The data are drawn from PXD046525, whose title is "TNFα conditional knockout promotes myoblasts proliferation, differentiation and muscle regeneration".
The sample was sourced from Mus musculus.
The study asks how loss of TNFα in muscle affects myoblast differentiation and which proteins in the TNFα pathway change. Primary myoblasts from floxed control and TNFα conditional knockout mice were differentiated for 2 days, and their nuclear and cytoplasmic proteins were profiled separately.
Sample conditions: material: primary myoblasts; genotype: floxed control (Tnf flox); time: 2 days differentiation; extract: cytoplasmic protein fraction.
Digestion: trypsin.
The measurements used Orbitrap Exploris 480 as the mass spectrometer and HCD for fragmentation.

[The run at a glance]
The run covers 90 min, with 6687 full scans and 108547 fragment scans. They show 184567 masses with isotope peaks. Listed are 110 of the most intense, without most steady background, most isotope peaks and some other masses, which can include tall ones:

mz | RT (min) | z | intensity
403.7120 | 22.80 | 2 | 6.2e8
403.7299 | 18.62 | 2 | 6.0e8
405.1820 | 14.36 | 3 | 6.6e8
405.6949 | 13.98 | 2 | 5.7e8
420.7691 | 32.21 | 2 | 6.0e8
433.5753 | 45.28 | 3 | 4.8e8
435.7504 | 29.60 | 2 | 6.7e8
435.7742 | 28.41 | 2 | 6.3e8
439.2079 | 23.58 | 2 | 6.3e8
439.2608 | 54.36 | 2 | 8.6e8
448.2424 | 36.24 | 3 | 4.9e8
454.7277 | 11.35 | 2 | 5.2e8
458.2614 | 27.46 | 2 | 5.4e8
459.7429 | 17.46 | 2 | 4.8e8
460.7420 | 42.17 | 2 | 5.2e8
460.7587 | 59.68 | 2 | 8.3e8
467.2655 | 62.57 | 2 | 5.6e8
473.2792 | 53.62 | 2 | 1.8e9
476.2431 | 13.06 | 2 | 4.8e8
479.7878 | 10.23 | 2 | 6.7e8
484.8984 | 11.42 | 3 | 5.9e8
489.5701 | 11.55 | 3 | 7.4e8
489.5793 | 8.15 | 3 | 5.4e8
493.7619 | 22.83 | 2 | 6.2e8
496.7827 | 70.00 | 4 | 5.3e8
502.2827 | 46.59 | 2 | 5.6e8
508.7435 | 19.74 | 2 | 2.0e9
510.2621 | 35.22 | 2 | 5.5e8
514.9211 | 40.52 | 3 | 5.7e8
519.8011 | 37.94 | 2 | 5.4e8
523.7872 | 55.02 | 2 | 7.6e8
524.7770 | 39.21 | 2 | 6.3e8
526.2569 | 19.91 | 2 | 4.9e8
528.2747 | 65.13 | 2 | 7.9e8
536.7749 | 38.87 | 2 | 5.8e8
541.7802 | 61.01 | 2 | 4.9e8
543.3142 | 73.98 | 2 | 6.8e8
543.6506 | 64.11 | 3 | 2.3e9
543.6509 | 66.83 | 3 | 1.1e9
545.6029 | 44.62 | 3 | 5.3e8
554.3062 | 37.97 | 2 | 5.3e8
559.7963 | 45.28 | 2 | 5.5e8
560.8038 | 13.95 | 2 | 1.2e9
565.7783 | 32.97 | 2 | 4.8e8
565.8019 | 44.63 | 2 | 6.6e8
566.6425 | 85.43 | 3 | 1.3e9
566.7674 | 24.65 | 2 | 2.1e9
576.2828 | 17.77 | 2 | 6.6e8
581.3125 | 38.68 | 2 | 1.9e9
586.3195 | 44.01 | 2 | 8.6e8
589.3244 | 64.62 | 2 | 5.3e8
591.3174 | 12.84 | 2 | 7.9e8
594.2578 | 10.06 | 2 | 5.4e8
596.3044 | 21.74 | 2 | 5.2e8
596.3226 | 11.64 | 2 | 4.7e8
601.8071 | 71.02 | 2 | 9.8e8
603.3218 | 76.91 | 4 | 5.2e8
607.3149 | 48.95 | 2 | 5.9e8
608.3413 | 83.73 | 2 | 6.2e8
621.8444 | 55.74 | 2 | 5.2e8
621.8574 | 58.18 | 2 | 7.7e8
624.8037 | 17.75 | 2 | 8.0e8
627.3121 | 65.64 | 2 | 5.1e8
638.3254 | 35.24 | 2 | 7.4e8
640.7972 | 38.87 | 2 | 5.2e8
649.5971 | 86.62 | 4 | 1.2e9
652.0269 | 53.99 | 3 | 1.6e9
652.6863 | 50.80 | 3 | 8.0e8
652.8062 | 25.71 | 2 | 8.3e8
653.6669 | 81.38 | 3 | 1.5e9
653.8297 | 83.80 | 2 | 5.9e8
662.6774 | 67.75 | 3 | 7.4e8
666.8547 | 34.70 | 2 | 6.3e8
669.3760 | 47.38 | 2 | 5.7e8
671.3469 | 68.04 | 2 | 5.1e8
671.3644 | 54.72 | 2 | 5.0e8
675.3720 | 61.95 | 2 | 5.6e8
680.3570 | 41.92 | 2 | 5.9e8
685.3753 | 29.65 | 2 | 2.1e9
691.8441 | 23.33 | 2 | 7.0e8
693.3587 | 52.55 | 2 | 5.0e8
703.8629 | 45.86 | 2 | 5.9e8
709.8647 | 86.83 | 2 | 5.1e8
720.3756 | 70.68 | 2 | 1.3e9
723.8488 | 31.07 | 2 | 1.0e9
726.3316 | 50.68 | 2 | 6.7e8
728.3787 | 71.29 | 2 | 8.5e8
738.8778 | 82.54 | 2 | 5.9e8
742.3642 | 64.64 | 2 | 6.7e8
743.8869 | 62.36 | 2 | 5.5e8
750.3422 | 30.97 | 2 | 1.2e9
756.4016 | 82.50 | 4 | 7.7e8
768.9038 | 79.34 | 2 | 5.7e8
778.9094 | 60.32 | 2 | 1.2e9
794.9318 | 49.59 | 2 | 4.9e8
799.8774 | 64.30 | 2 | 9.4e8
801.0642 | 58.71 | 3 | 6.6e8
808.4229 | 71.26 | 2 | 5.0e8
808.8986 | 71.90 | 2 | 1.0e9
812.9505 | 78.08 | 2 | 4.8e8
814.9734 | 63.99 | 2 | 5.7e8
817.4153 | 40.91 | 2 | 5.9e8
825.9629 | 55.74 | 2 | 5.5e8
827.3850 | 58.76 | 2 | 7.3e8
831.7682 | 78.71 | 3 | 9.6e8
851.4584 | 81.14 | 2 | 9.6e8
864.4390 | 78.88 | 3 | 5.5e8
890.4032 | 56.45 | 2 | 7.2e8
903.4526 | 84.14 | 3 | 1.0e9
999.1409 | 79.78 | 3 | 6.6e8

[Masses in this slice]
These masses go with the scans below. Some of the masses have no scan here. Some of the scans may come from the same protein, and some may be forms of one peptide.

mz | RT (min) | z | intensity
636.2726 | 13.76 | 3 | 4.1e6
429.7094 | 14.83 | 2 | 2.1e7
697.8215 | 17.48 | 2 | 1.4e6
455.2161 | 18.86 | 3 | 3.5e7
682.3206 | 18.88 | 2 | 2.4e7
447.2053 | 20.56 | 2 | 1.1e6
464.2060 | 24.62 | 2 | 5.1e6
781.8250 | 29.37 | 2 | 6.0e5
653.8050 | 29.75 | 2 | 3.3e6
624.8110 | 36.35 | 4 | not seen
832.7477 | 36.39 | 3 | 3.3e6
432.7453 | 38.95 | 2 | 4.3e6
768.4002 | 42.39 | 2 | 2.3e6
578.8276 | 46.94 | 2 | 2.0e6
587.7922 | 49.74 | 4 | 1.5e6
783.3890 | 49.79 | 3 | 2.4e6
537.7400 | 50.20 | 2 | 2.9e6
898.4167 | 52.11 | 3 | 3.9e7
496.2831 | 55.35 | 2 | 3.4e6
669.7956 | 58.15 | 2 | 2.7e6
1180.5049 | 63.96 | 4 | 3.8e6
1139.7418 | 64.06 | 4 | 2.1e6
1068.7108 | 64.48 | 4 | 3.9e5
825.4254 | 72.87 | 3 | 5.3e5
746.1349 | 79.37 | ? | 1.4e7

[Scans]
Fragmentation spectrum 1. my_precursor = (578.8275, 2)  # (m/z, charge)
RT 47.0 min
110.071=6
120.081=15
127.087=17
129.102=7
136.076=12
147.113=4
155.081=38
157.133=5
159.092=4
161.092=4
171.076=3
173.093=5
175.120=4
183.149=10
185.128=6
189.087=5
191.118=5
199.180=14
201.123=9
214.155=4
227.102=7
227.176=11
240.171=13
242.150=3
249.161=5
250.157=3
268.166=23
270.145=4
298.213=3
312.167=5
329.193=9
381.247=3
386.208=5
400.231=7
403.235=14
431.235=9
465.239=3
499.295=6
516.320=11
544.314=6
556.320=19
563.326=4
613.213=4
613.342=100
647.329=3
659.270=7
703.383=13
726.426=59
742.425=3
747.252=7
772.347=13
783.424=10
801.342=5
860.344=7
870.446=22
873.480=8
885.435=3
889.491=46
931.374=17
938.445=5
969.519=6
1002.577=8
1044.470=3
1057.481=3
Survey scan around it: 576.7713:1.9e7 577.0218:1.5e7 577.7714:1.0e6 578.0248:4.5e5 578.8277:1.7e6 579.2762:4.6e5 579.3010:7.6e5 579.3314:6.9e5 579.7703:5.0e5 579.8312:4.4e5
Peptide matches:
1. GPIYLGGVAPGR	very high, 99%
Protein: Laminin subunit alpha-4 (Lama4, P97927)
Fragment ions: 127.09 [a2+] | 136.08 [imm. Y] | 155.08 [b2+] | 175.12 [y1+] | 240.17 [a3+] | 250.16 [b3-H2O+] | 268.17 [b3+] | 312.17 [y3-NH3+] | 329.19 [y3+] | 400.23 [y4+] | 499.30 [y5+] | 516.32 [a5+] | 544.31 [b5+] | 556.32 [y6+] | 613.34 [y7+] | 726.43 [y8+] | 889.49 [y9+] | 1002.58 [y10+]

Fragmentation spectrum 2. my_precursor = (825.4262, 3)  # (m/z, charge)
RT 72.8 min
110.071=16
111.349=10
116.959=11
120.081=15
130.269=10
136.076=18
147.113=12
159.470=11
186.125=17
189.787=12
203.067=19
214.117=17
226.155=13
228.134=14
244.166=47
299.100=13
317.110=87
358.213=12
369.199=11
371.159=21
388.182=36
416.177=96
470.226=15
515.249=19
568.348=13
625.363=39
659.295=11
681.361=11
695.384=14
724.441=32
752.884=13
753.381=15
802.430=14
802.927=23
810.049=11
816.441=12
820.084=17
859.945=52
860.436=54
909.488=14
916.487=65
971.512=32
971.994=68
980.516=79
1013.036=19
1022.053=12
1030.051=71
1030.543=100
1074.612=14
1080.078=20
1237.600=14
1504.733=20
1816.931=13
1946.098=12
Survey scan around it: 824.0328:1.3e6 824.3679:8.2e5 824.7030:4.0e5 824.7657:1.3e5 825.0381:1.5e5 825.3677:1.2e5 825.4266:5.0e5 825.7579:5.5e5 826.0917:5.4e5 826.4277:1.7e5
Peptide matches:
1. DSNVVQLDVDSEVNHVVGPLNPK	very high, 99%
Protein: Laminin subunit alpha-4 (Lama4, P97927)
Fragment ions: 110.07 [imm. H] | 147.11 [y1+] | 203.07 [b2+] | 226.16 [y2-H2O+] | 228.13 [int. VQ] | 244.17 [y2+] | 299.10 [b3-H2O+] | 317.11 [b3+] | 358.21 [y3+] | 388.18 [a4+] | 416.18 [b4+] | 515.25 [b5+] | 568.35 [y5+] | 695.38 [y13++] | 724.44 [y7+] | 802.43 [y15++] | 802.93 [y15++ isotope] | 859.95 [y16++] | 916.49 [y17++] | 971.51 [y18-H2O++] | 971.99 [y18-NH3++] | 980.52 [y18++] | 1030.05 [y19++] | 1074.61 [y10+]

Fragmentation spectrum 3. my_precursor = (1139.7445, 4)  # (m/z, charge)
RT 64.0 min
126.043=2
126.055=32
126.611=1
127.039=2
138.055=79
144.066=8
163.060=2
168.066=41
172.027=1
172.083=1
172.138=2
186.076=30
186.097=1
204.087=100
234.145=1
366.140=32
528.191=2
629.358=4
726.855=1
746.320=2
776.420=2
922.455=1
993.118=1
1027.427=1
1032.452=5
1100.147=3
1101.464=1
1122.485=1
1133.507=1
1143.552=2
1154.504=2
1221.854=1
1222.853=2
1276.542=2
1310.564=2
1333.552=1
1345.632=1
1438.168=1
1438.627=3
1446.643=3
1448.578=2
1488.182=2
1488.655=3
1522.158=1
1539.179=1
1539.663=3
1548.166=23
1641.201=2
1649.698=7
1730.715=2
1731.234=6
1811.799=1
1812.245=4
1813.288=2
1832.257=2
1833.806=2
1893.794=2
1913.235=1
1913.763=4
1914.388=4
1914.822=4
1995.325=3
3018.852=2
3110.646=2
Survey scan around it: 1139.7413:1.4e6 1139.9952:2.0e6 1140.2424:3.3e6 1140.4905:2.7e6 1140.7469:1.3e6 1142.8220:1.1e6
Peptide matches:
1. YSVQHMYFTYN[Glycan:HexNAc5Hex4]LSDTEHFPNAISK	high, 90%
Protein: Lysosome-associated membrane glycoprotein 1 (Lamp1, P11438)
Fragment ions: 138.06 [HexNAc fragment oxonium] | 144.07 [HexNAc fragment oxonium] | 168.07 [HexNAc-2H2O oxonium] | 186.08 [HexNAc-H2O oxonium] | 204.09 [HexNAc oxonium] | 234.15 [y2+] | 366.14 [HexHexNAc oxonium] | 528.19 [Hex2HexNAc oxonium] | 629.36 [y6+] | 746.32 [b6+] | 776.42 [y7+] | 1100.15 [Y2+++] | 1345.63 [y12+] | 1446.64 [Y0++] | 1811.80 [Y4++] | 1833.81 [b15-NH3+]

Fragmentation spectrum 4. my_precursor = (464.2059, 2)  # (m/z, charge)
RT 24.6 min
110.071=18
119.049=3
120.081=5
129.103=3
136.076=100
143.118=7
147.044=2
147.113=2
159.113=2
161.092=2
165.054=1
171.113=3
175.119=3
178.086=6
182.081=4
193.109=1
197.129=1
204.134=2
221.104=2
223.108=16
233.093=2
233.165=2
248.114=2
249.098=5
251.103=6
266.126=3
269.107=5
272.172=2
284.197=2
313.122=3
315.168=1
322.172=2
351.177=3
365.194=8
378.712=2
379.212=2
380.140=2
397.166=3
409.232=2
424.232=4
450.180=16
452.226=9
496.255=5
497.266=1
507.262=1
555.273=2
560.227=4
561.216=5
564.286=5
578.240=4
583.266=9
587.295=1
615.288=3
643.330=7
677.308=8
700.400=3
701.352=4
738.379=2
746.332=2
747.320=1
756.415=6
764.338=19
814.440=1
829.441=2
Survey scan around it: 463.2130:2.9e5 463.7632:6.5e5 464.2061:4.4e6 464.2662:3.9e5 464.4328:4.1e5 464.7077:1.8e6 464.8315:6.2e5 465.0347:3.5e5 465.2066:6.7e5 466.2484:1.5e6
Peptide matches:
1. YSVQHMY	very high, 99%
Protein: Lysosome-associated membrane glycoprotein 1 (Lamp1, P11438)
Fragment ions: 110.07 [imm. H] | 136.08 [imm. Y] | 182.08 [y1+] | 223.11 [a2+] | 233.09 [b2-H2O+] | 251.10 [b2+] | 266.13 [int. QH] | 269.11 [int. HM] | 313.12 [y2+] | 315.17 [int. SVQ] | 365.19 [int. VQH] | 397.17 [int. QHM] | 450.18 [y3+] | 452.23 [int. SVQH] | 560.23 [y4-H2O+] | 561.22 [y4-NH3+] | 578.24 [y4+] | 587.30 [a5+] | 615.29 [b5+] | 677.31 [y5+] | 746.33 [b6+] | 747.32 [y6-NH3+] | 764.34 [y6+]

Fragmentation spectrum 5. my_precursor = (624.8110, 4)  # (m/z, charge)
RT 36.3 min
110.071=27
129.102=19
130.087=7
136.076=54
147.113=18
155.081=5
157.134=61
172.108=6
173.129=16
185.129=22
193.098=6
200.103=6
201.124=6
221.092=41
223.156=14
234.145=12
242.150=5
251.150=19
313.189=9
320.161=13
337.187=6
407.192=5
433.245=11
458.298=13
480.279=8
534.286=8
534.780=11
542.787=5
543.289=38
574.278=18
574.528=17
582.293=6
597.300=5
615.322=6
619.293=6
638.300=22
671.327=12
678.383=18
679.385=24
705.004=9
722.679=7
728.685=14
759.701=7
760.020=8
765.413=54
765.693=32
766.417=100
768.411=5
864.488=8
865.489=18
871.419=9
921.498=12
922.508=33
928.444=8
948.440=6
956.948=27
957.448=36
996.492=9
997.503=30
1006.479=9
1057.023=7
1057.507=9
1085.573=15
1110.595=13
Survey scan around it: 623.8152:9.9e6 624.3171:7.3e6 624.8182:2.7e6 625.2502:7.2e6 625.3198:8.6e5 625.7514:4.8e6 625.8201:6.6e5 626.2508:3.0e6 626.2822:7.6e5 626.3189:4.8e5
Peptide matches:
1. ALQATVGNSYKC[Carbamidomethyl]NTEEHIFVSK	high, 90%
Protein: Lysosome-associated membrane glycoprotein 1 (Lamp1, P11438)
Fragment ions: 110.07 [imm. H] | 129.10 [y1-H2O+] | 130.09 [y1-NH3+] | 136.08 [imm. Y] | 147.11 [y1+] | 157.13 [a2+] | 185.13 [b2+] | 234.15 [y2+] | 313.19 [b3+] | 480.28 [y4+] | 619.29 [y15+++] | 638.30 [y16+++] | 671.33 [y17+++] | 705.00 [y18+++] | 728.69 [y19+++] | 871.42 [y14++] | 928.44 [y15++] | 948.44 [y16-NH3++] | 956.95 [y16++] | 957.45 [y16++ isotope] | 1006.48 [y17++] | 1057.02 [y18++]

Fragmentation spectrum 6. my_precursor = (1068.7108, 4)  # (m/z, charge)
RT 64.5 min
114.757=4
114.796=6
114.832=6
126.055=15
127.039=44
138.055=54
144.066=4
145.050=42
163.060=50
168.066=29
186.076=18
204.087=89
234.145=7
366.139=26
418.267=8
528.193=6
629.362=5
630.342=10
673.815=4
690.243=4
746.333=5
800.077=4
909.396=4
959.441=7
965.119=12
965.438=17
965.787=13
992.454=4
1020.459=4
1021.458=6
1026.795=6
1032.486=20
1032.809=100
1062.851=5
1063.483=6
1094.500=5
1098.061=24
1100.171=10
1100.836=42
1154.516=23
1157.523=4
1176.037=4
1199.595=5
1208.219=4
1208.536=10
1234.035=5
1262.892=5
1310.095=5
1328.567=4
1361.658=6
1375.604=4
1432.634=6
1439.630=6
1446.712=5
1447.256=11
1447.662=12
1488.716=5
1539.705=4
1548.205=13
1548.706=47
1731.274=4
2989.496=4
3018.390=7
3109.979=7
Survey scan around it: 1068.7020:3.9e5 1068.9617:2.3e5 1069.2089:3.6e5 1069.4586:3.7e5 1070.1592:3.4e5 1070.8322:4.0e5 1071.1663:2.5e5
Peptide matches:
1. YSVQHMYFTYN[Glycan:HexNAc2Hex6]LSDTEHFPNAISK with an M+1 precursor	high, 90%
Protein: Lysosome-associated membrane glycoprotein 1 (Lamp1, P11438)
Fragment ions: 138.06 [HexNAc fragment oxonium] | 144.07 [HexNAc fragment oxonium] | 168.07 [HexNAc-2H2O oxonium] | 186.08 [HexNAc-H2O oxonium] | 204.09 [HexNAc oxonium] | 234.15 [y2+] | 366.14 [HexHexNAc oxonium] | 418.27 [y4+] | 528.19 [Hex2HexNAc oxonium] | 629.36 [y6+] | 746.33 [b6+] | 909.40 [b7+] | 1032.49 [Y1+++] | 1100.17 [Y2+++] | 1157.52 [b9+] | 1208.22 [Y4+++] | 1548.21 [Y1++] | 1548.71 [Y1++ isotope]

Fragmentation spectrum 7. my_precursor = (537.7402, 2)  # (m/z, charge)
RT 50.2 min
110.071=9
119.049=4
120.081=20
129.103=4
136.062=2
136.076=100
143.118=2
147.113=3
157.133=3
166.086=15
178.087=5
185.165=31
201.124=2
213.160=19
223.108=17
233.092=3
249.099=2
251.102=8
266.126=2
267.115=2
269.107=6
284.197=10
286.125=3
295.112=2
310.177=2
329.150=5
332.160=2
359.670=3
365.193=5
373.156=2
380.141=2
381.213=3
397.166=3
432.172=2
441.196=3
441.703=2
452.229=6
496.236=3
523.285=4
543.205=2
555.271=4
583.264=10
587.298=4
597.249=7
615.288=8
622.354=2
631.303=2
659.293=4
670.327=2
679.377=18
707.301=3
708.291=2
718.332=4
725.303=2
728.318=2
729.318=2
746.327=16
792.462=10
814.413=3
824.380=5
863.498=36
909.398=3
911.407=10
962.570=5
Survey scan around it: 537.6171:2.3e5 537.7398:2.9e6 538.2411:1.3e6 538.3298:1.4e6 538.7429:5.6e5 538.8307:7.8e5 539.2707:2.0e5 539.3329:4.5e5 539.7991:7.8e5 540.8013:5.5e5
Relative to scan 4, the neutral mass is about 147.07 Da heavier. Shared peaks include scan 4's b2+, b5+ and b6+. Shifted by that mass: that scan's y1+ to 329.15 (y2+ here), y3+ to 597.25 (y4+ here), y4+ to 725.30 (y5+ here), y5+ to 824.38 (y6+ here), y6+ to 911.41 (y7+ here).
Peptide matches:
1. YSVQHMYF	very high, 99%
Protein: Lysosome-associated membrane glycoprotein 1 (Lamp1, P11438)
Fragment ions: 110.07 [imm. H] | 120.08 [imm. F] | 136.08 [imm. Y] | 166.09 [y1+] | 223.11 [a2+] | 233.09 [b2-H2O+] | 251.10 [b2+] | 266.13 [int. QH] | 267.12 [int. MY-CO] | 269.11 [int. HM] | 295.11 [int. MY] | 329.15 [y2+] | 332.16 [b3-H2O+] | 365.19 [int. VQH] | 397.17 [int. QHM] | 432.17 [int. HMY] | 496.24 [int. VQHM] | 597.25 [y4+] | 615.29 [b5+] | 718.33 [a6+] | 725.30 [y5+] | 728.32 [b6-H2O+] | 746.33 [b6+] | 824.38 [y6+] | 909.40 [b7+] | 911.41 [y7+]

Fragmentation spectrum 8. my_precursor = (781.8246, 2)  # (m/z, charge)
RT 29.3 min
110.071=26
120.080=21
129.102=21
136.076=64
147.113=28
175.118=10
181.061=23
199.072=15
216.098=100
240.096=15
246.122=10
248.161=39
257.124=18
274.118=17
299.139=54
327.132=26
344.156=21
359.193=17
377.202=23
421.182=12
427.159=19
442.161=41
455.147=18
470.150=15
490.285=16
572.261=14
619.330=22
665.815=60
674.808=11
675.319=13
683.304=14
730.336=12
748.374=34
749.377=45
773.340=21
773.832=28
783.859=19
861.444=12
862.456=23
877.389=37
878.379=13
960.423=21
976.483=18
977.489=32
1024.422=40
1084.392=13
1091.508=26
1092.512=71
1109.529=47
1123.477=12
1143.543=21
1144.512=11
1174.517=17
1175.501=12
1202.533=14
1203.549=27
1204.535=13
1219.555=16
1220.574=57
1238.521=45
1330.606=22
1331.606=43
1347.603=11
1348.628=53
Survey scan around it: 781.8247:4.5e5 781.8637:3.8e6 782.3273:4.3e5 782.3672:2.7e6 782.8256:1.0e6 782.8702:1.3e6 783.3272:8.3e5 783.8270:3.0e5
Peptide matches:
1. [Gln->pyro-Glu]-QEFEHEQGDFGEK	low, 60%
2. something else	low, 40%
Protein: Laminin subunit alpha-4 (Lama4, P97927), if the peptide is right
Fragment ions: 110.07 [imm. H] | 120.08 [imm. F] | 129.10 [y1-H2O+] | 147.11 [y1+] | 1175.50 [y10+]
Probable second peptide in the scan: SQQQDDIEELETK, 2+, precursor 781.86. Ions: 216.10 [b2+] | 248.16 [y2+] | 344.16 [b3+] | 377.20 [y3+] | 490.29 [y4+] | 619.33 [y5+] | 748.37 [y6+] | 976.48 [y8+] | 1091.51 [y9+]

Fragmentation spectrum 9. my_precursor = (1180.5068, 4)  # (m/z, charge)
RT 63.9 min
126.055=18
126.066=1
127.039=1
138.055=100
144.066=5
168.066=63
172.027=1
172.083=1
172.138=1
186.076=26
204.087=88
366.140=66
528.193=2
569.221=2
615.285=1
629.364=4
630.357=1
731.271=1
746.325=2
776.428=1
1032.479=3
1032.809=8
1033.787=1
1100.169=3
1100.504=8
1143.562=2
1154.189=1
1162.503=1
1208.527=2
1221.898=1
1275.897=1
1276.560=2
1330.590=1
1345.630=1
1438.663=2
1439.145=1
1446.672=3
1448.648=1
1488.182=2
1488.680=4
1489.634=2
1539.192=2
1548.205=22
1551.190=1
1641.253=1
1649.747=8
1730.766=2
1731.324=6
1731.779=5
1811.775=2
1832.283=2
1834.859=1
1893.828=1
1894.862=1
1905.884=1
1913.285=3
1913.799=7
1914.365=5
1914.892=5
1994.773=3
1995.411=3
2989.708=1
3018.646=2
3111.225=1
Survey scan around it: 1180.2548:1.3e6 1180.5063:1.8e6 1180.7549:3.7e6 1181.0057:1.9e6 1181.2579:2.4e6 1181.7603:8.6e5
Peptide matches:
1. YSVQHMYFTYN[Glycan:HexNAc5Hex5]LSDTEHFPNAISK with an M+1 precursor	high, 90%
Protein: Lysosome-associated membrane glycoprotein 1 (Lamp1, P11438)
Fragment ions: 138.06 [HexNAc fragment oxonium] | 144.07 [HexNAc fragment oxonium] | 168.07 [HexNAc-2H2O oxonium] | 186.08 [HexNAc-H2O oxonium] | 204.09 [HexNAc oxonium] | 366.14 [HexHexNAc oxonium] | 528.19 [Hex2HexNAc oxonium] | 615.29 [b5+] | 629.36 [y6+] | 746.33 [b6+] | 776.43 [y7+] | 1032.48 [Y1+++] | 1032.81 [Y1+++ isotope] | 1100.17 [Y2+++] | 1100.50 [Y2+++ isotope] | 1143.56 [y10+] | 1154.19 [Y3+++] | 1345.63 [y12+] | 1446.67 [Y0++] | 1548.21 [Y1++] | 1649.75 [Y2++] | 1730.77 [Y3++] | 1811.78 [Y4++]

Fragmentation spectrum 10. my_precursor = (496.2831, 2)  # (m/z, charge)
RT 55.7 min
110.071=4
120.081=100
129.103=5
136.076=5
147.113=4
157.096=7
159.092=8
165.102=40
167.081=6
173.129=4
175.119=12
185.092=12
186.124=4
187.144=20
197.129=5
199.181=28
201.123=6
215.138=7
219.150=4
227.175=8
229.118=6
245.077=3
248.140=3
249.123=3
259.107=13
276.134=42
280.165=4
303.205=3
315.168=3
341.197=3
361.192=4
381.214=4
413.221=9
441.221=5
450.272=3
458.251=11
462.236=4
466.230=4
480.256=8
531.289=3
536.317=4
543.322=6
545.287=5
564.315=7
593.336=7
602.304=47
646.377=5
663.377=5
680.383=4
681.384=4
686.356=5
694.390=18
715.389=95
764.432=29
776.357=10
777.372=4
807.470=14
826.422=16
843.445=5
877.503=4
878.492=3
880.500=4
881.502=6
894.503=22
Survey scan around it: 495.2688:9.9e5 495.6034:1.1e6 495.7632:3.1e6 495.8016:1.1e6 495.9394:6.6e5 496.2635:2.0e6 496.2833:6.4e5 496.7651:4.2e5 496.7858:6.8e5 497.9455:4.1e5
Peptide matches:
1. PSLTITFGR	very high, 99%
Protein: Lysosome-associated membrane glycoprotein 1 (Lamp1, P11438)
Fragment ions: 120.08 [imm. F] | 157.10 [a2+] | 167.08 [b2-H2O+] | 175.12 [y1+] | 185.09 [b2+] | 280.17 [b3-H2O+] | 381.21 [b4-H2O+] | 480.26 [y4+] | 593.34 [y5+] | 694.39 [y6+] | 807.47 [y7+] | 894.50 [y8+]

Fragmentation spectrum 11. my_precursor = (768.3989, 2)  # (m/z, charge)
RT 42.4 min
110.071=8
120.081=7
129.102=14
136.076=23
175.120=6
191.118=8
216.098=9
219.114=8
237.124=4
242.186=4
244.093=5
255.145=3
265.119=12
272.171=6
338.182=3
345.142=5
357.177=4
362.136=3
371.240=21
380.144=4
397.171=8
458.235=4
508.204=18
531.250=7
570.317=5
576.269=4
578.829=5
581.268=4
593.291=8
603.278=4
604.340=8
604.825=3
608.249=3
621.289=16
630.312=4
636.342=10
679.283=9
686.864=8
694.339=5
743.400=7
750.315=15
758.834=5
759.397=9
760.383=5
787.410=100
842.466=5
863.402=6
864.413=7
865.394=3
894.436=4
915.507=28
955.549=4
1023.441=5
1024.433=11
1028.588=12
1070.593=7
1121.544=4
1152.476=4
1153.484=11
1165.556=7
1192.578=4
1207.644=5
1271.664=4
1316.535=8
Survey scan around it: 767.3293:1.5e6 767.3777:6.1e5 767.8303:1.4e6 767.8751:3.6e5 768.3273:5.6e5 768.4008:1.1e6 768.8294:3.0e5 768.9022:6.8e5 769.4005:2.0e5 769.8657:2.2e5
Peptide matches:
1. YTDQLKPFGDVPR	very high, 99%
Protein: Glypican-6 (Gpc6, Q9R087)
Fragment ions: 120.08 [imm. F] | 136.08 [imm. Y] | 175.12 [y1+] | 216.10 [int. DQ-CO] | 237.12 [a2+] | 242.19 [int. LK] | 244.09 [int. DQ] | 255.15 [y2-NH3+] | 265.12 [b2+] | 272.17 [y2+] | 345.14 [int. TDQ] | 357.18 [int. DQL] | 362.14 [b3-H2O+] | 371.24 [y3+] | 380.14 [b3+] | 508.20 [b4+] | 570.32 [y10-NH3++] | 578.83 [y10++] | 593.29 [a5+] | 603.28 [b5-H2O+] | 621.29 [b5+] | 636.34 [y11++] | 686.86 [y12++] | 759.40 [precursor-H2O++] | 787.41 [y7+] | 915.51 [y8+] | 1028.59 [y9+] | 1165.56 [b10+] | 1271.66 [y11+]
Probable second peptide in the scan: AFYEC[Carbamidomethyl]LAAC[Carbamidomethyl]EGSR, 2+, precursor 767.32. Ions: 219.11 [b2+] | 608.25 [y5+] | 679.28 [y6+] | 750.32 [y7+] | 863.40 [y8+] | 1023.44 [y9+] | 1152.48 [y10+]

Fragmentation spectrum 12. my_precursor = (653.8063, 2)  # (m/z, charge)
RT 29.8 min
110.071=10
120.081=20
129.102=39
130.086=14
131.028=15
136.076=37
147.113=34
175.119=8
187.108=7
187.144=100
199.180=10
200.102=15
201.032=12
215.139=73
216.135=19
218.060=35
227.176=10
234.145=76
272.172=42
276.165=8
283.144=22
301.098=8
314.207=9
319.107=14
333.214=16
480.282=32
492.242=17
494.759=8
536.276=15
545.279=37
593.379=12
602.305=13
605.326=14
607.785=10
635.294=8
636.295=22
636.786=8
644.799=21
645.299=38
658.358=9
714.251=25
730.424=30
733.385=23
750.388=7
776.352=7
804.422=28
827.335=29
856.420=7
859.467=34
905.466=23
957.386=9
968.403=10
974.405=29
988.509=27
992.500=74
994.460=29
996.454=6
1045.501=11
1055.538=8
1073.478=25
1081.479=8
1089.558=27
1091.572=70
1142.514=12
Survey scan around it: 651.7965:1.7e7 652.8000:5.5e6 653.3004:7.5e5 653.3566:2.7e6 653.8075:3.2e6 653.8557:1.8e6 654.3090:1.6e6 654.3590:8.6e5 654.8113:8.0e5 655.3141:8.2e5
Compared with scan 5, this peptide measures about 1189.62 Da lighter. Shared peaks include scan 5's y1+, y2+ and y4+.
Peptide matches:
1. CNTEEHIFVSK	high, 90%
Protein: Lysosome-associated membrane glycoprotein 1 (Lamp1, P11438)
Fragment ions: 110.07 [imm. H] | 120.08 [imm. F] | 129.10 [y1-H2O+] | 130.09 [y1-NH3+] | 147.11 [y1+] | 187.11 [int. VS] | 201.03 [b2-NH3+] | 216.14 [y2-H2O+] | 218.06 [b2+] | 234.15 [y2+] | 301.10 [b3-H2O+] | 319.11 [b3+] | 333.21 [y3+] | 480.28 [y4+] | 494.76 [y8++] | 536.28 [y9-H2O++] | 545.28 [y9++] | 602.31 [y10++] | 644.80 [precursor-H2O++] | 645.30 [precursor-NH3++] | 714.25 [b6+] | 730.42 [y6+] | 827.34 [b7+] | 859.47 [y7+] | 957.39 [b8-NH3+] | 974.41 [b8+] | 988.51 [y8+] | 1073.48 [b9+] | 1089.56 [y9+]

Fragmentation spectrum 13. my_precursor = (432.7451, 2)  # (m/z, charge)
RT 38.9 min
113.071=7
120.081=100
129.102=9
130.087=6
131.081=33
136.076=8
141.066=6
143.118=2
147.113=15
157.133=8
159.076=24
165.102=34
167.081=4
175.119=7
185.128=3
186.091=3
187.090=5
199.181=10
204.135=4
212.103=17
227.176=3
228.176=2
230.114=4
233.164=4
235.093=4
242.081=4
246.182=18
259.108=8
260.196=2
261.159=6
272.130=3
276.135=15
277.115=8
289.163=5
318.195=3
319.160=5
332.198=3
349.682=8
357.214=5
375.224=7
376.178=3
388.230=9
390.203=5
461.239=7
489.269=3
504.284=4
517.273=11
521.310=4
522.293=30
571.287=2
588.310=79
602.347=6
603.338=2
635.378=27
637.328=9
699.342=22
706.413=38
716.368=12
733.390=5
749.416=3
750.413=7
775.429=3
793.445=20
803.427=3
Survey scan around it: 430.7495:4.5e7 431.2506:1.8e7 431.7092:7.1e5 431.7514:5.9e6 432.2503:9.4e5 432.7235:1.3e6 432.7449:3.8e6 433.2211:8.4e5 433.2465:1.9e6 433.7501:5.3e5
Peptide matches:
1. ASALFEVK	very high, 99%
Protein: Lysosome-associated membrane glycoprotein 1 (Lamp1, P11438)
Fragment ions: 120.08 [imm. F] | 129.10 [y1-H2O+] | 130.09 [y1-NH3+] | 131.08 [a2+] | 141.07 [b2-H2O+] | 147.11 [y1+] | 157.13 [int. AL-CO] | 159.08 [b2+] | 185.13 [int. AL] | 212.10 [b3-H2O+] | 230.11 [b3+] | 233.16 [int. LF-CO] | 246.18 [y2+] | 261.16 [int. LF] | 318.20 [y5++] | 332.20 [int. ALF] | 357.21 [y3-H2O+] | 375.22 [y3+] | 390.20 [int. LFE] | 461.24 [int. ALFE] | 489.27 [int. LFEV] | 504.28 [y4-H2O+] | 522.29 [y4+] | 635.38 [y5+] | 706.41 [y6+] | 775.43 [y7-H2O+] | 793.45 [y7+]

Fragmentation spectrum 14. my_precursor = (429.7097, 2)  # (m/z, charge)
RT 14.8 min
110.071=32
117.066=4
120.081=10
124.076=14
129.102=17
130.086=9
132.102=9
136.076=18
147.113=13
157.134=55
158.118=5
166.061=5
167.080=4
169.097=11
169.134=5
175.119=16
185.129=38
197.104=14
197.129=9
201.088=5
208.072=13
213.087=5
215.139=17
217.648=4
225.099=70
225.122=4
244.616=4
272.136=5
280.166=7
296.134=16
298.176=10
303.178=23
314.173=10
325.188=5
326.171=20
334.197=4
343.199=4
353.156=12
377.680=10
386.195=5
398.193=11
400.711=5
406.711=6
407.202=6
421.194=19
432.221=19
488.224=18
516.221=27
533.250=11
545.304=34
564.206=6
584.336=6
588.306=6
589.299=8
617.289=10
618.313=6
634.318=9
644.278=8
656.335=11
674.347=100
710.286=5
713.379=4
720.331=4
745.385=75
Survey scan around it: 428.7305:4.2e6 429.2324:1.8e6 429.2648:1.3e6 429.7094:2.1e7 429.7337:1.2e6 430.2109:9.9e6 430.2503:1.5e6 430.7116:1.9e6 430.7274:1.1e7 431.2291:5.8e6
Peptide matches:
1. SHAGYQT[Dehydrated]I	high, 90%
Protein: Lysosome-associated membrane glycoprotein 1 (Lamp1, P11438)
Fragment ions: 110.07 [imm. H] | 132.10 [y1+] | 136.08 [imm. Y] | 197.10 [a2+] | 197.13 [y2-H2O+] | 215.14 [y2+] | 225.10 [b2+] | 296.13 [b3+] | 325.19 [y3-H2O+] | 326.17 [y3-NH3+] | 343.20 [y3+] | 353.16 [b4+] | 377.68 [y7-NH3++] | 386.20 [y7++] | 421.19 [precursor-NH3++] | 488.22 [a5+] | 516.22 [b5+] | 617.29 [y6-NH3+] | 634.32 [y6+] | 644.28 [b6+] | 710.29 [b7-NH3+]

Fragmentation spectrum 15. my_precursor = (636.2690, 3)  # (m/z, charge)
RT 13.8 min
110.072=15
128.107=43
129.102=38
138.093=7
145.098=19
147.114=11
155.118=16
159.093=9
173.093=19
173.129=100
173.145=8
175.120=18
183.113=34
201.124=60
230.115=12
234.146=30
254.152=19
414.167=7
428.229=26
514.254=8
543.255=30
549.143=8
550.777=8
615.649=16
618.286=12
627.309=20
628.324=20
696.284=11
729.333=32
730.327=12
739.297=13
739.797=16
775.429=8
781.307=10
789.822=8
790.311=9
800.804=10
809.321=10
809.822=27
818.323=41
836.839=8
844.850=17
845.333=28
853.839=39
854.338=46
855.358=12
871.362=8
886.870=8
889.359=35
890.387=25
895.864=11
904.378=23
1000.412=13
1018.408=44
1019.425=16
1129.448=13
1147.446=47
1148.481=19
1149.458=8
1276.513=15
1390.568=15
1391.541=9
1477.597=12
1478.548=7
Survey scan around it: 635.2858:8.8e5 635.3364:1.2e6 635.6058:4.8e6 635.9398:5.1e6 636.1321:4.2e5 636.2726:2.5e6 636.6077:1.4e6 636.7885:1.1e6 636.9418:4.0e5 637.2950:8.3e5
Peptide matches:
1. VTAGTSNEEEC[Carbamidomethyl]WN[Deamidated]GHSK	very high, 99%
Protein: Glypican-6 (Gpc6, Q9R087)
Fragment ions: 110.07 [imm. H] | 129.10 [y1-H2O+] | 145.10 [int. TA-CO] | 147.11 [y1+] | 159.09 [imm. W] | 173.09 [int. TA] | 173.13 [a2+] | 183.11 [b2-H2O+] | 201.12 [b2+] | 230.12 [int. TAG] | 234.15 [y2+] | 254.15 [b3-H2O+] | 428.23 [y4+] | 543.26 [y5+] | 729.33 [y6+] | 739.30 [y12++] | 739.80 [y12++ isotope] | 781.31 [y13-NH3++] | 789.82 [y13++] | 809.32 [y14-H2O++] | 809.82 [y14-NH3++] | 818.32 [y14++] | 844.85 [y15-H2O++] | 845.33 [y15-NH3++] | 853.84 [y15++] | 854.34 [y15++ isotope] | 871.36 [b9-H2O+] | 889.36 [y7+] | 895.86 [y16-NH3++] | 904.38 [y16++] | 1000.41 [b10-H2O+] | 1018.41 [y8+] | 1129.45 [y9-H2O+] | 1147.45 [y9+] | 1276.51 [y10+]

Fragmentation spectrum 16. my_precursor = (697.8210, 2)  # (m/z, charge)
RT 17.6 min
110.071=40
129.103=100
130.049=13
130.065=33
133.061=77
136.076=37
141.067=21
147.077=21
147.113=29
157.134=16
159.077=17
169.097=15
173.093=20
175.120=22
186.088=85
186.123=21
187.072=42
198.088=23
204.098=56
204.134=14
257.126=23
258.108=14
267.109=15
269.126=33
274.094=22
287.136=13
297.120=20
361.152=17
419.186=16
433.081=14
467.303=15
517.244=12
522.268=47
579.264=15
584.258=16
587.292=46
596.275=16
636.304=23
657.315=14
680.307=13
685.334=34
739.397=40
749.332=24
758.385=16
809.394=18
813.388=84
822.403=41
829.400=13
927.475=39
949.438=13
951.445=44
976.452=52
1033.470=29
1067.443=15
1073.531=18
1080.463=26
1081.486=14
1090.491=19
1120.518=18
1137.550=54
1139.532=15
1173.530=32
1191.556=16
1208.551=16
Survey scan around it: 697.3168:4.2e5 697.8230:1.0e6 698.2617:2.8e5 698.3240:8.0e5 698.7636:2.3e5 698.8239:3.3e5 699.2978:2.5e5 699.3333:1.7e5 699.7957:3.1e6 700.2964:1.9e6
Peptide matches:
1. AIEHAYQYGGTAN	very high, 99%
Protein: Laminin subunit alpha-4 (Lama4, P97927)
Fragment ions: 110.07 [imm. H] | 133.06 [y1+] | 136.08 [imm. Y] | 157.13 [a2+] | 186.09 [y2-H2O+] | 187.07 [y2-NH3+] | 204.10 [y2+] | 287.14 [y3-H2O+] | 419.19 [y5+] | 517.24 [b9++] | 522.27 [b5+] | 596.28 [b11++] | 685.33 [b6+] | 813.39 [b7+] | 976.45 [b8+] | 1033.47 [b9+] | 1081.49 [y10+] | 1090.49 [b10+] | 1173.53 [b11-H2O+] | 1191.56 [b11+]

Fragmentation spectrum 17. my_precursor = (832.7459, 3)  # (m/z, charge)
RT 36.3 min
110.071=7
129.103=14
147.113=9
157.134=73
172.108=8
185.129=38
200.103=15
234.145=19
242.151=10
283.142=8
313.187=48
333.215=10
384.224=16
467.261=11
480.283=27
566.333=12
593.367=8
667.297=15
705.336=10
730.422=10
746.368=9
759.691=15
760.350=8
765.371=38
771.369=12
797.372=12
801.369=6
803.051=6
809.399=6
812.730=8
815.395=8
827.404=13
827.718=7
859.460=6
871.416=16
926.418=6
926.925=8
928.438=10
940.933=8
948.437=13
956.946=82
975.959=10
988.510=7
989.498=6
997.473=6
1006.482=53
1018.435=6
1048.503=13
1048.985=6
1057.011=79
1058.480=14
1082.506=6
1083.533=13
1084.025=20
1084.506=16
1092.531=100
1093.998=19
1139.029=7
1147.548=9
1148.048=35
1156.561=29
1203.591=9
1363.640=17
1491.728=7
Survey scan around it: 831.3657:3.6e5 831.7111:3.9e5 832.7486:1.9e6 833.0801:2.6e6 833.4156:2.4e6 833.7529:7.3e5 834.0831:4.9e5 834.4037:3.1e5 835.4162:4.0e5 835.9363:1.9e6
Same neutral mass as scan 5, in a different charge state and at about the same time. The peaks in common include scan 5's y1+, y2+, y4+, y14++, y15++, y16++, y17++ and y18++.
Peptide matches:
1. ALQATVGNSYKC[Carbamidomethyl]NTEEHIFVSK	very high, 99%
Protein: Lysosome-associated membrane glycoprotein 1 (Lamp1, P11438)
Fragment ions: 110.07 [imm. H] | 129.10 [y1-H2O+] | 147.11 [y1+] | 157.13 [a2+] | 172.11 [int. QA-CO] | 185.13 [b2+] | 200.10 [int. QA] | 234.15 [y2+] | 242.15 [int. LQ] | 313.19 [b3+] | 333.22 [y3+] | 384.22 [b4+] | 467.26 [b5-H2O+] | 480.28 [y4+] | 566.33 [b6-H2O+] | 593.37 [y5+] | 730.42 [y6+] | 746.37 [y12++] | 771.37 [y20+++] | 859.46 [y7+] | 871.42 [y14++] | 928.44 [y15++] | 948.44 [y16-NH3++] | 956.95 [y16++] | 988.51 [y8+] | 997.47 [y17-H2O++] | 1006.48 [y17++] | 1048.50 [y18-NH3++] | 1057.01 [y18++] | 1082.51 [b19++] | 1092.53 [y19++] | 1147.55 [y20-H2O++] | 1148.05 [y20-NH3++] | 1156.56 [y20++] | 1203.59 [y10+] | 1363.64 [y11+] | 1491.73 [y12+]

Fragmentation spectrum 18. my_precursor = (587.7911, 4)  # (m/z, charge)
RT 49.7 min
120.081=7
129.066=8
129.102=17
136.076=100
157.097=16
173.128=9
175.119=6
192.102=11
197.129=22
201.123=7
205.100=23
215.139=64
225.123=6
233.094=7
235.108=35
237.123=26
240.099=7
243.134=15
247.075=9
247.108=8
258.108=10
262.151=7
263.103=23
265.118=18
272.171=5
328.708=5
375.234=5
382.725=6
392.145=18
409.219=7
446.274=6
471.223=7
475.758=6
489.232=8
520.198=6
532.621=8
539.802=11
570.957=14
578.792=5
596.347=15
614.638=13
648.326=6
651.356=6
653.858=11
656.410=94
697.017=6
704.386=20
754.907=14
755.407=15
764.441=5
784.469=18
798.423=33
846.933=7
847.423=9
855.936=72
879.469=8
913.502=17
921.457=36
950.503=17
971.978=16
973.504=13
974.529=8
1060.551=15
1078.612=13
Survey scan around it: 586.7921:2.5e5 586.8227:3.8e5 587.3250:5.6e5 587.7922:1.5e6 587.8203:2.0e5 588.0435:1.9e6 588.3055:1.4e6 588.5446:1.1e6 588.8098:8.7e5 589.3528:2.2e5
Peptide matches:
1. EIYTMDSTTDIKADINKAYR	very high, 99%
Protein: Lysosome-associated membrane glycoprotein 1 (Lamp1, P11438)
Fragment ions: 136.08 [imm. Y] | 175.12 [y1+] | 205.10 [int. TM-CO] | 215.14 [a2+] | 225.12 [b2-H2O+] | 233.09 [int. TM] | 235.11 [int. AY] | 237.12 [int. YT-CO] | 243.13 [b2+] | 247.08 [int. MD] | 247.11 [int. YT-H2O] | 265.12 [int. YT] | 382.73 [y6++] | 409.22 [y3+] | 475.76 [y8++] | 489.23 [b4-H2O+] | 532.62 [y14+++] | 539.80 [y9++] | 570.96 [y15+++] | 596.35 [y10++] | 614.64 [y16+++] | 648.33 [y17+++] | 651.36 [y5+] | 653.86 [y11++] | 704.39 [y12++] | 754.91 [y13++] | 755.41 [y13++ isotope] | 764.44 [y6+] | 798.42 [y14++] | 846.93 [y15-H2O++] | 847.42 [y15-NH3++] | 855.94 [y15++] | 879.47 [y7+] | 921.46 [y16++] | 950.50 [y8+] | 971.98 [y17++] | 1078.61 [y9+]

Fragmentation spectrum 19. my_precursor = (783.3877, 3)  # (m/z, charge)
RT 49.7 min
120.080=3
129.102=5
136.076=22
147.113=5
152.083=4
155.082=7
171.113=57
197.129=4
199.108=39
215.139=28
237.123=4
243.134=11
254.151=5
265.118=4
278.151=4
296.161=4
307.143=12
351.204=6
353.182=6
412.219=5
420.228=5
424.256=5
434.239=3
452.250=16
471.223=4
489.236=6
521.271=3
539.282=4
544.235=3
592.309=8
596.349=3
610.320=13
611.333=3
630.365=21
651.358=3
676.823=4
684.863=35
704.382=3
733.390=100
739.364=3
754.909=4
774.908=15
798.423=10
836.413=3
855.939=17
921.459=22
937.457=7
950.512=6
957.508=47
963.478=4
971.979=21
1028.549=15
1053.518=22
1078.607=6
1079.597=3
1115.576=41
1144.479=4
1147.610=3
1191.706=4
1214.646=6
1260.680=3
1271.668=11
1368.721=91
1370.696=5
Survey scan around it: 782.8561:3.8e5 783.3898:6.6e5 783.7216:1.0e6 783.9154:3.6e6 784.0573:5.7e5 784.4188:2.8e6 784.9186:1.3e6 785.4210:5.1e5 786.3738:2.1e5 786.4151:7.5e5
Same neutral mass as scan 18, in a different charge state and at about the same time. The peaks in common include scan 18's y9+, y10++, y12++, y13++, y14++, y15++, y16++ and y17++.
Peptide matches:
1. EIYTMDSTTDIKADINKAYR	very high, 99%
Protein: Lysosome-associated membrane glycoprotein 1 (Lamp1, P11438)
Fragment ions: 136.08 [imm. Y] | 215.14 [a2+] | 243.13 [b2+] | 489.24 [b4-H2O+] | 596.35 [y10++] | 651.36 [y5+] | 704.38 [y12++] | 754.91 [y13++] | 798.42 [y14++] | 855.94 [y15++] | 921.46 [y16++] | 950.51 [y8+] | 963.48 [y17-NH3++] | 971.98 [y17++] | 1053.52 [y18++] | 1078.61 [y9+] | 1191.71 [y10+]
Probable second peptide in the scan: TPPGVSAPTEPLLC[Carbamidomethyl]K, 2+, precursor 783.92. Ions: 147.11 [y1+] | 199.11 [b2+] | 296.16 [b3+] | 307.14 [y2+] | 353.18 [b4+] | 420.23 [y3+] | 452.25 [b5+] | 539.28 [b6+] | 610.32 [b7+] | 630.37 [y5+] | 957.51 [y8+] | 1028.55 [y9+] | 1115.58 [y10+] | 1147.61 [b12+] | 1214.65 [y11+] | 1260.68 [b13+] | 1271.67 [y12+] | 1368.72 [y13+]

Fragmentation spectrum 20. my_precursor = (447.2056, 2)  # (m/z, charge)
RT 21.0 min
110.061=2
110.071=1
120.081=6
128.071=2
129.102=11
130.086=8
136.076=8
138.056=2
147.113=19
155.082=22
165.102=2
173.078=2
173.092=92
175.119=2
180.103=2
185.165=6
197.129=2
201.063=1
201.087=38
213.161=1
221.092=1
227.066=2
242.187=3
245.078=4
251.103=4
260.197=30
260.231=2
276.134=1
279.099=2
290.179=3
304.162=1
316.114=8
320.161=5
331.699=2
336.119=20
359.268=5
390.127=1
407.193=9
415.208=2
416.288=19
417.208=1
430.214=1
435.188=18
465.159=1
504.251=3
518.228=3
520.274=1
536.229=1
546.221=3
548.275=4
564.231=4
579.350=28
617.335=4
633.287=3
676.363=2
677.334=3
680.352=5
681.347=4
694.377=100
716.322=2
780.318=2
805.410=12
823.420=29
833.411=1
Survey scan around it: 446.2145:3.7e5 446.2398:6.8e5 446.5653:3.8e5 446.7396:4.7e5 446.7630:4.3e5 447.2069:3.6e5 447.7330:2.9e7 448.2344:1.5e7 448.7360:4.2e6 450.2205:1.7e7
Peptide matches: unknown

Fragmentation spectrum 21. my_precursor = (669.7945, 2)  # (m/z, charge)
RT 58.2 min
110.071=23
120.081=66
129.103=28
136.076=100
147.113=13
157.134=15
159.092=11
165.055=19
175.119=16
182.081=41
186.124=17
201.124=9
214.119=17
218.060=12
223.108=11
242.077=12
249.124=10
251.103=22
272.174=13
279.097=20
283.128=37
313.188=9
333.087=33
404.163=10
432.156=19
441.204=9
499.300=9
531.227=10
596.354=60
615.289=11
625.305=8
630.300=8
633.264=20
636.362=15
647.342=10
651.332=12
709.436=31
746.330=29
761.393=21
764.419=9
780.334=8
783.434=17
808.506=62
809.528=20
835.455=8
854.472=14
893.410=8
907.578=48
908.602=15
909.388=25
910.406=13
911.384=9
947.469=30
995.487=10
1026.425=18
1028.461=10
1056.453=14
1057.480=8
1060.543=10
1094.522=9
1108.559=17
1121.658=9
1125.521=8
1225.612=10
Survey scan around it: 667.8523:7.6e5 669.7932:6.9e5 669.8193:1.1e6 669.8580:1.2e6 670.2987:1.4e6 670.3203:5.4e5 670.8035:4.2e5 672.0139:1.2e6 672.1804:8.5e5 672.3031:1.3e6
Relative to scan 7, the neutral mass is about 264.11 Da heavier. Shared peaks include scan 7's b2+, b5+, b6+ and b7+.
Peptide matches:
1. YSVQHMYFTY	very high, 99%
Protein: Lysosome-associated membrane glycoprotein 1 (Lamp1, P11438)
Fragment ions: 110.07 [imm. H] | 120.08 [imm. F] | 136.08 [imm. Y] | 182.08 [y1+] | 223.11 [a2+] | 251.10 [b2+] | 283.13 [y2+] | 615.29 [b5+] | 746.33 [b6+] | 909.39 [b7+] | 1028.46 [a8+] | 1056.45 [b8+]

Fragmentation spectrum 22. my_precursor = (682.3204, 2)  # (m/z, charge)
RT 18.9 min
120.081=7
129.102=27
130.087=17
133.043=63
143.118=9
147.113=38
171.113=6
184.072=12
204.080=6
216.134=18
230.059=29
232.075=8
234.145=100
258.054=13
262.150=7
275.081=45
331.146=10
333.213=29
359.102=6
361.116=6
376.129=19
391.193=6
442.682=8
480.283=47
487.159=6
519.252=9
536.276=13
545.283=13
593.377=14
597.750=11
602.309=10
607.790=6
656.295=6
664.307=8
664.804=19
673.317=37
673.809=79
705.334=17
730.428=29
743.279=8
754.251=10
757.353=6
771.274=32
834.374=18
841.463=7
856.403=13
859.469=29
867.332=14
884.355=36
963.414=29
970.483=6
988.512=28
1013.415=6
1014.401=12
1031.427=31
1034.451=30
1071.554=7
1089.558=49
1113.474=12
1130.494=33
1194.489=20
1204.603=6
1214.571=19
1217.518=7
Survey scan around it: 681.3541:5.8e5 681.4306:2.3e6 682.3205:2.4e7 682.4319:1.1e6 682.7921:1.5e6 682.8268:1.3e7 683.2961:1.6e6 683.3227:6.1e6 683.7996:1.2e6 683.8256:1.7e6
Compared with scan 12, the neutral mass is about 57.03 Da heavier. The peaks in common include scan 12's y3+, y4+, y6+, y7+, y8+, y9+, y9++ and y10++. Shifted by that mass: that scan's b2+ to 275.08, b3+ to 376.13, b6+ to 771.27, b7+ to 884.36, b8+ to 1031.43.
Peptide matches:
1. C[Carbamidomethyl]NTEEHIFVSK	very high, 99%
Protein: Lysosome-associated membrane glycoprotein 1 (Lamp1, P11438)
Fragment ions: 120.08 [imm. F] | 129.10 [y1-H2O+] | 130.09 [y1-NH3+] | 133.04 [a1+] | 147.11 [y1+] | 216.13 [y2-H2O+] | 234.15 [y2+] | 258.05 [b2-NH3+] | 275.08 [b2+] | 333.21 [y3+] | 359.10 [b3-NH3+] | 376.13 [b3+] | 442.68 [b7++] | 480.28 [y4+] | 487.16 [b4-H2O+] | 536.28 [y9-H2O++] | 545.28 [y9++] | 602.31 [y10++] | 673.32 [precursor-H2O++] | 673.81 [precursor-NH3++] | 730.43 [y6+] | 743.28 [a6+] | 754.25 [b6-NH3+] | 771.27 [b6+] | 841.46 [y7-H2O+] | 859.47 [y7+] | 867.33 [b7-NH3+] | 884.36 [b7+] | 988.51 [y8+] | 1013.42 [b8-H2O+] | 1014.40 [b8-NH3+] | 1031.43 [b8+] | 1071.55 [y9-H2O+] | 1089.56 [y9+] | 1113.47 [b9-NH3+] | 1130.49 [b9+] | 1217.52 [b10+]

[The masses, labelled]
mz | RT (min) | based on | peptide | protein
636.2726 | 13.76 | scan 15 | VTAGTSNEEEC[Carbamidomethyl]WN[Deamidated]GHSK | Gpc6
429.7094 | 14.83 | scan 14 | SHAGYQT[Dehydrated]I | Lamp1
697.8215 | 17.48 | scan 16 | AIEHAYQYGGTAN | Lama4
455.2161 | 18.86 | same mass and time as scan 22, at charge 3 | C[Carbamidomethyl]NTEEHIFVSK | Lamp1
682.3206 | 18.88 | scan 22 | C[Carbamidomethyl]NTEEHIFVSK | Lamp1
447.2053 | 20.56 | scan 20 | unknown | -
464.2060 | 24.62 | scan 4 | YSVQHMY | Lamp1
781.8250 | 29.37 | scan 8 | [Gln->pyro-Glu]-QEFEHEQGDFGEK (uncertain) | Lama4, if the peptide is right
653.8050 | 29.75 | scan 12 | CNTEEHIFVSK | Lamp1
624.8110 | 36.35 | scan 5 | ALQATVGNSYKC[Carbamidomethyl]NTEEHIFVSK | Lamp1
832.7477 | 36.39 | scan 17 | ALQATVGNSYKC[Carbamidomethyl]NTEEHIFVSK | Lamp1
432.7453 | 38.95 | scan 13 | ASALFEVK | Lamp1
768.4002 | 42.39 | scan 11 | YTDQLKPFGDVPR | Gpc6
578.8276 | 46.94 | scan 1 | GPIYLGGVAPGR | Lama4
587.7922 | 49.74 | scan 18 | EIYTMDSTTDIKADINKAYR | Lamp1
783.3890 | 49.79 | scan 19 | EIYTMDSTTDIKADINKAYR | Lamp1
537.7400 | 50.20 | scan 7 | YSVQHMYF | Lamp1
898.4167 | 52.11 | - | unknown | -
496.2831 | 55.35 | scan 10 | PSLTITFGR | Lamp1
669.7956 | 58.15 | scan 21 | YSVQHMYFTY | Lamp1
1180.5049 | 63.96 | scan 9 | YSVQHMYFTYN[Glycan:HexNAc5Hex5]LSDTEHFPNAISK with an M+1 precursor | Lamp1
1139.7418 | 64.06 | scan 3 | YSVQHMYFTYN[Glycan:HexNAc5Hex4]LSDTEHFPNAISK | Lamp1
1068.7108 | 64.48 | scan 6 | YSVQHMYFTYN[Glycan:HexNAc2Hex6]LSDTEHFPNAISK with an M+1 precursor | Lamp1
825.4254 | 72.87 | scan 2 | DSNVVQLDVDSEVNHVVGPLNPK | Lama4
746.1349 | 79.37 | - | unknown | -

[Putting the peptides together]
- Scans 1, 2 and 16: 3 peptides of Laminin subunit alpha-4 (Lama4, P97927). These scans cover residues 1458-1470, 1583-1594 and 1732-1754 of its 1816 residues. Scan 8 may belong here too.
- Scans 3, 4, 5, 6, 7, 9, 10, 12, 13, 14, 17, 18, 19, 21 and 22: 10 peptides of Lysosome-associated membrane glycoprotein 1 (Lamp1, P11438). These scans cover residues 22-29, 82-90, 105-148, 316-337 and 399-406 of its 406 residues.
- Scans 11 and 15: 2 peptides of Glypican-6 (Gpc6, Q9R087). These scans cover residues 193-205 and 412-428 of its 555 residues.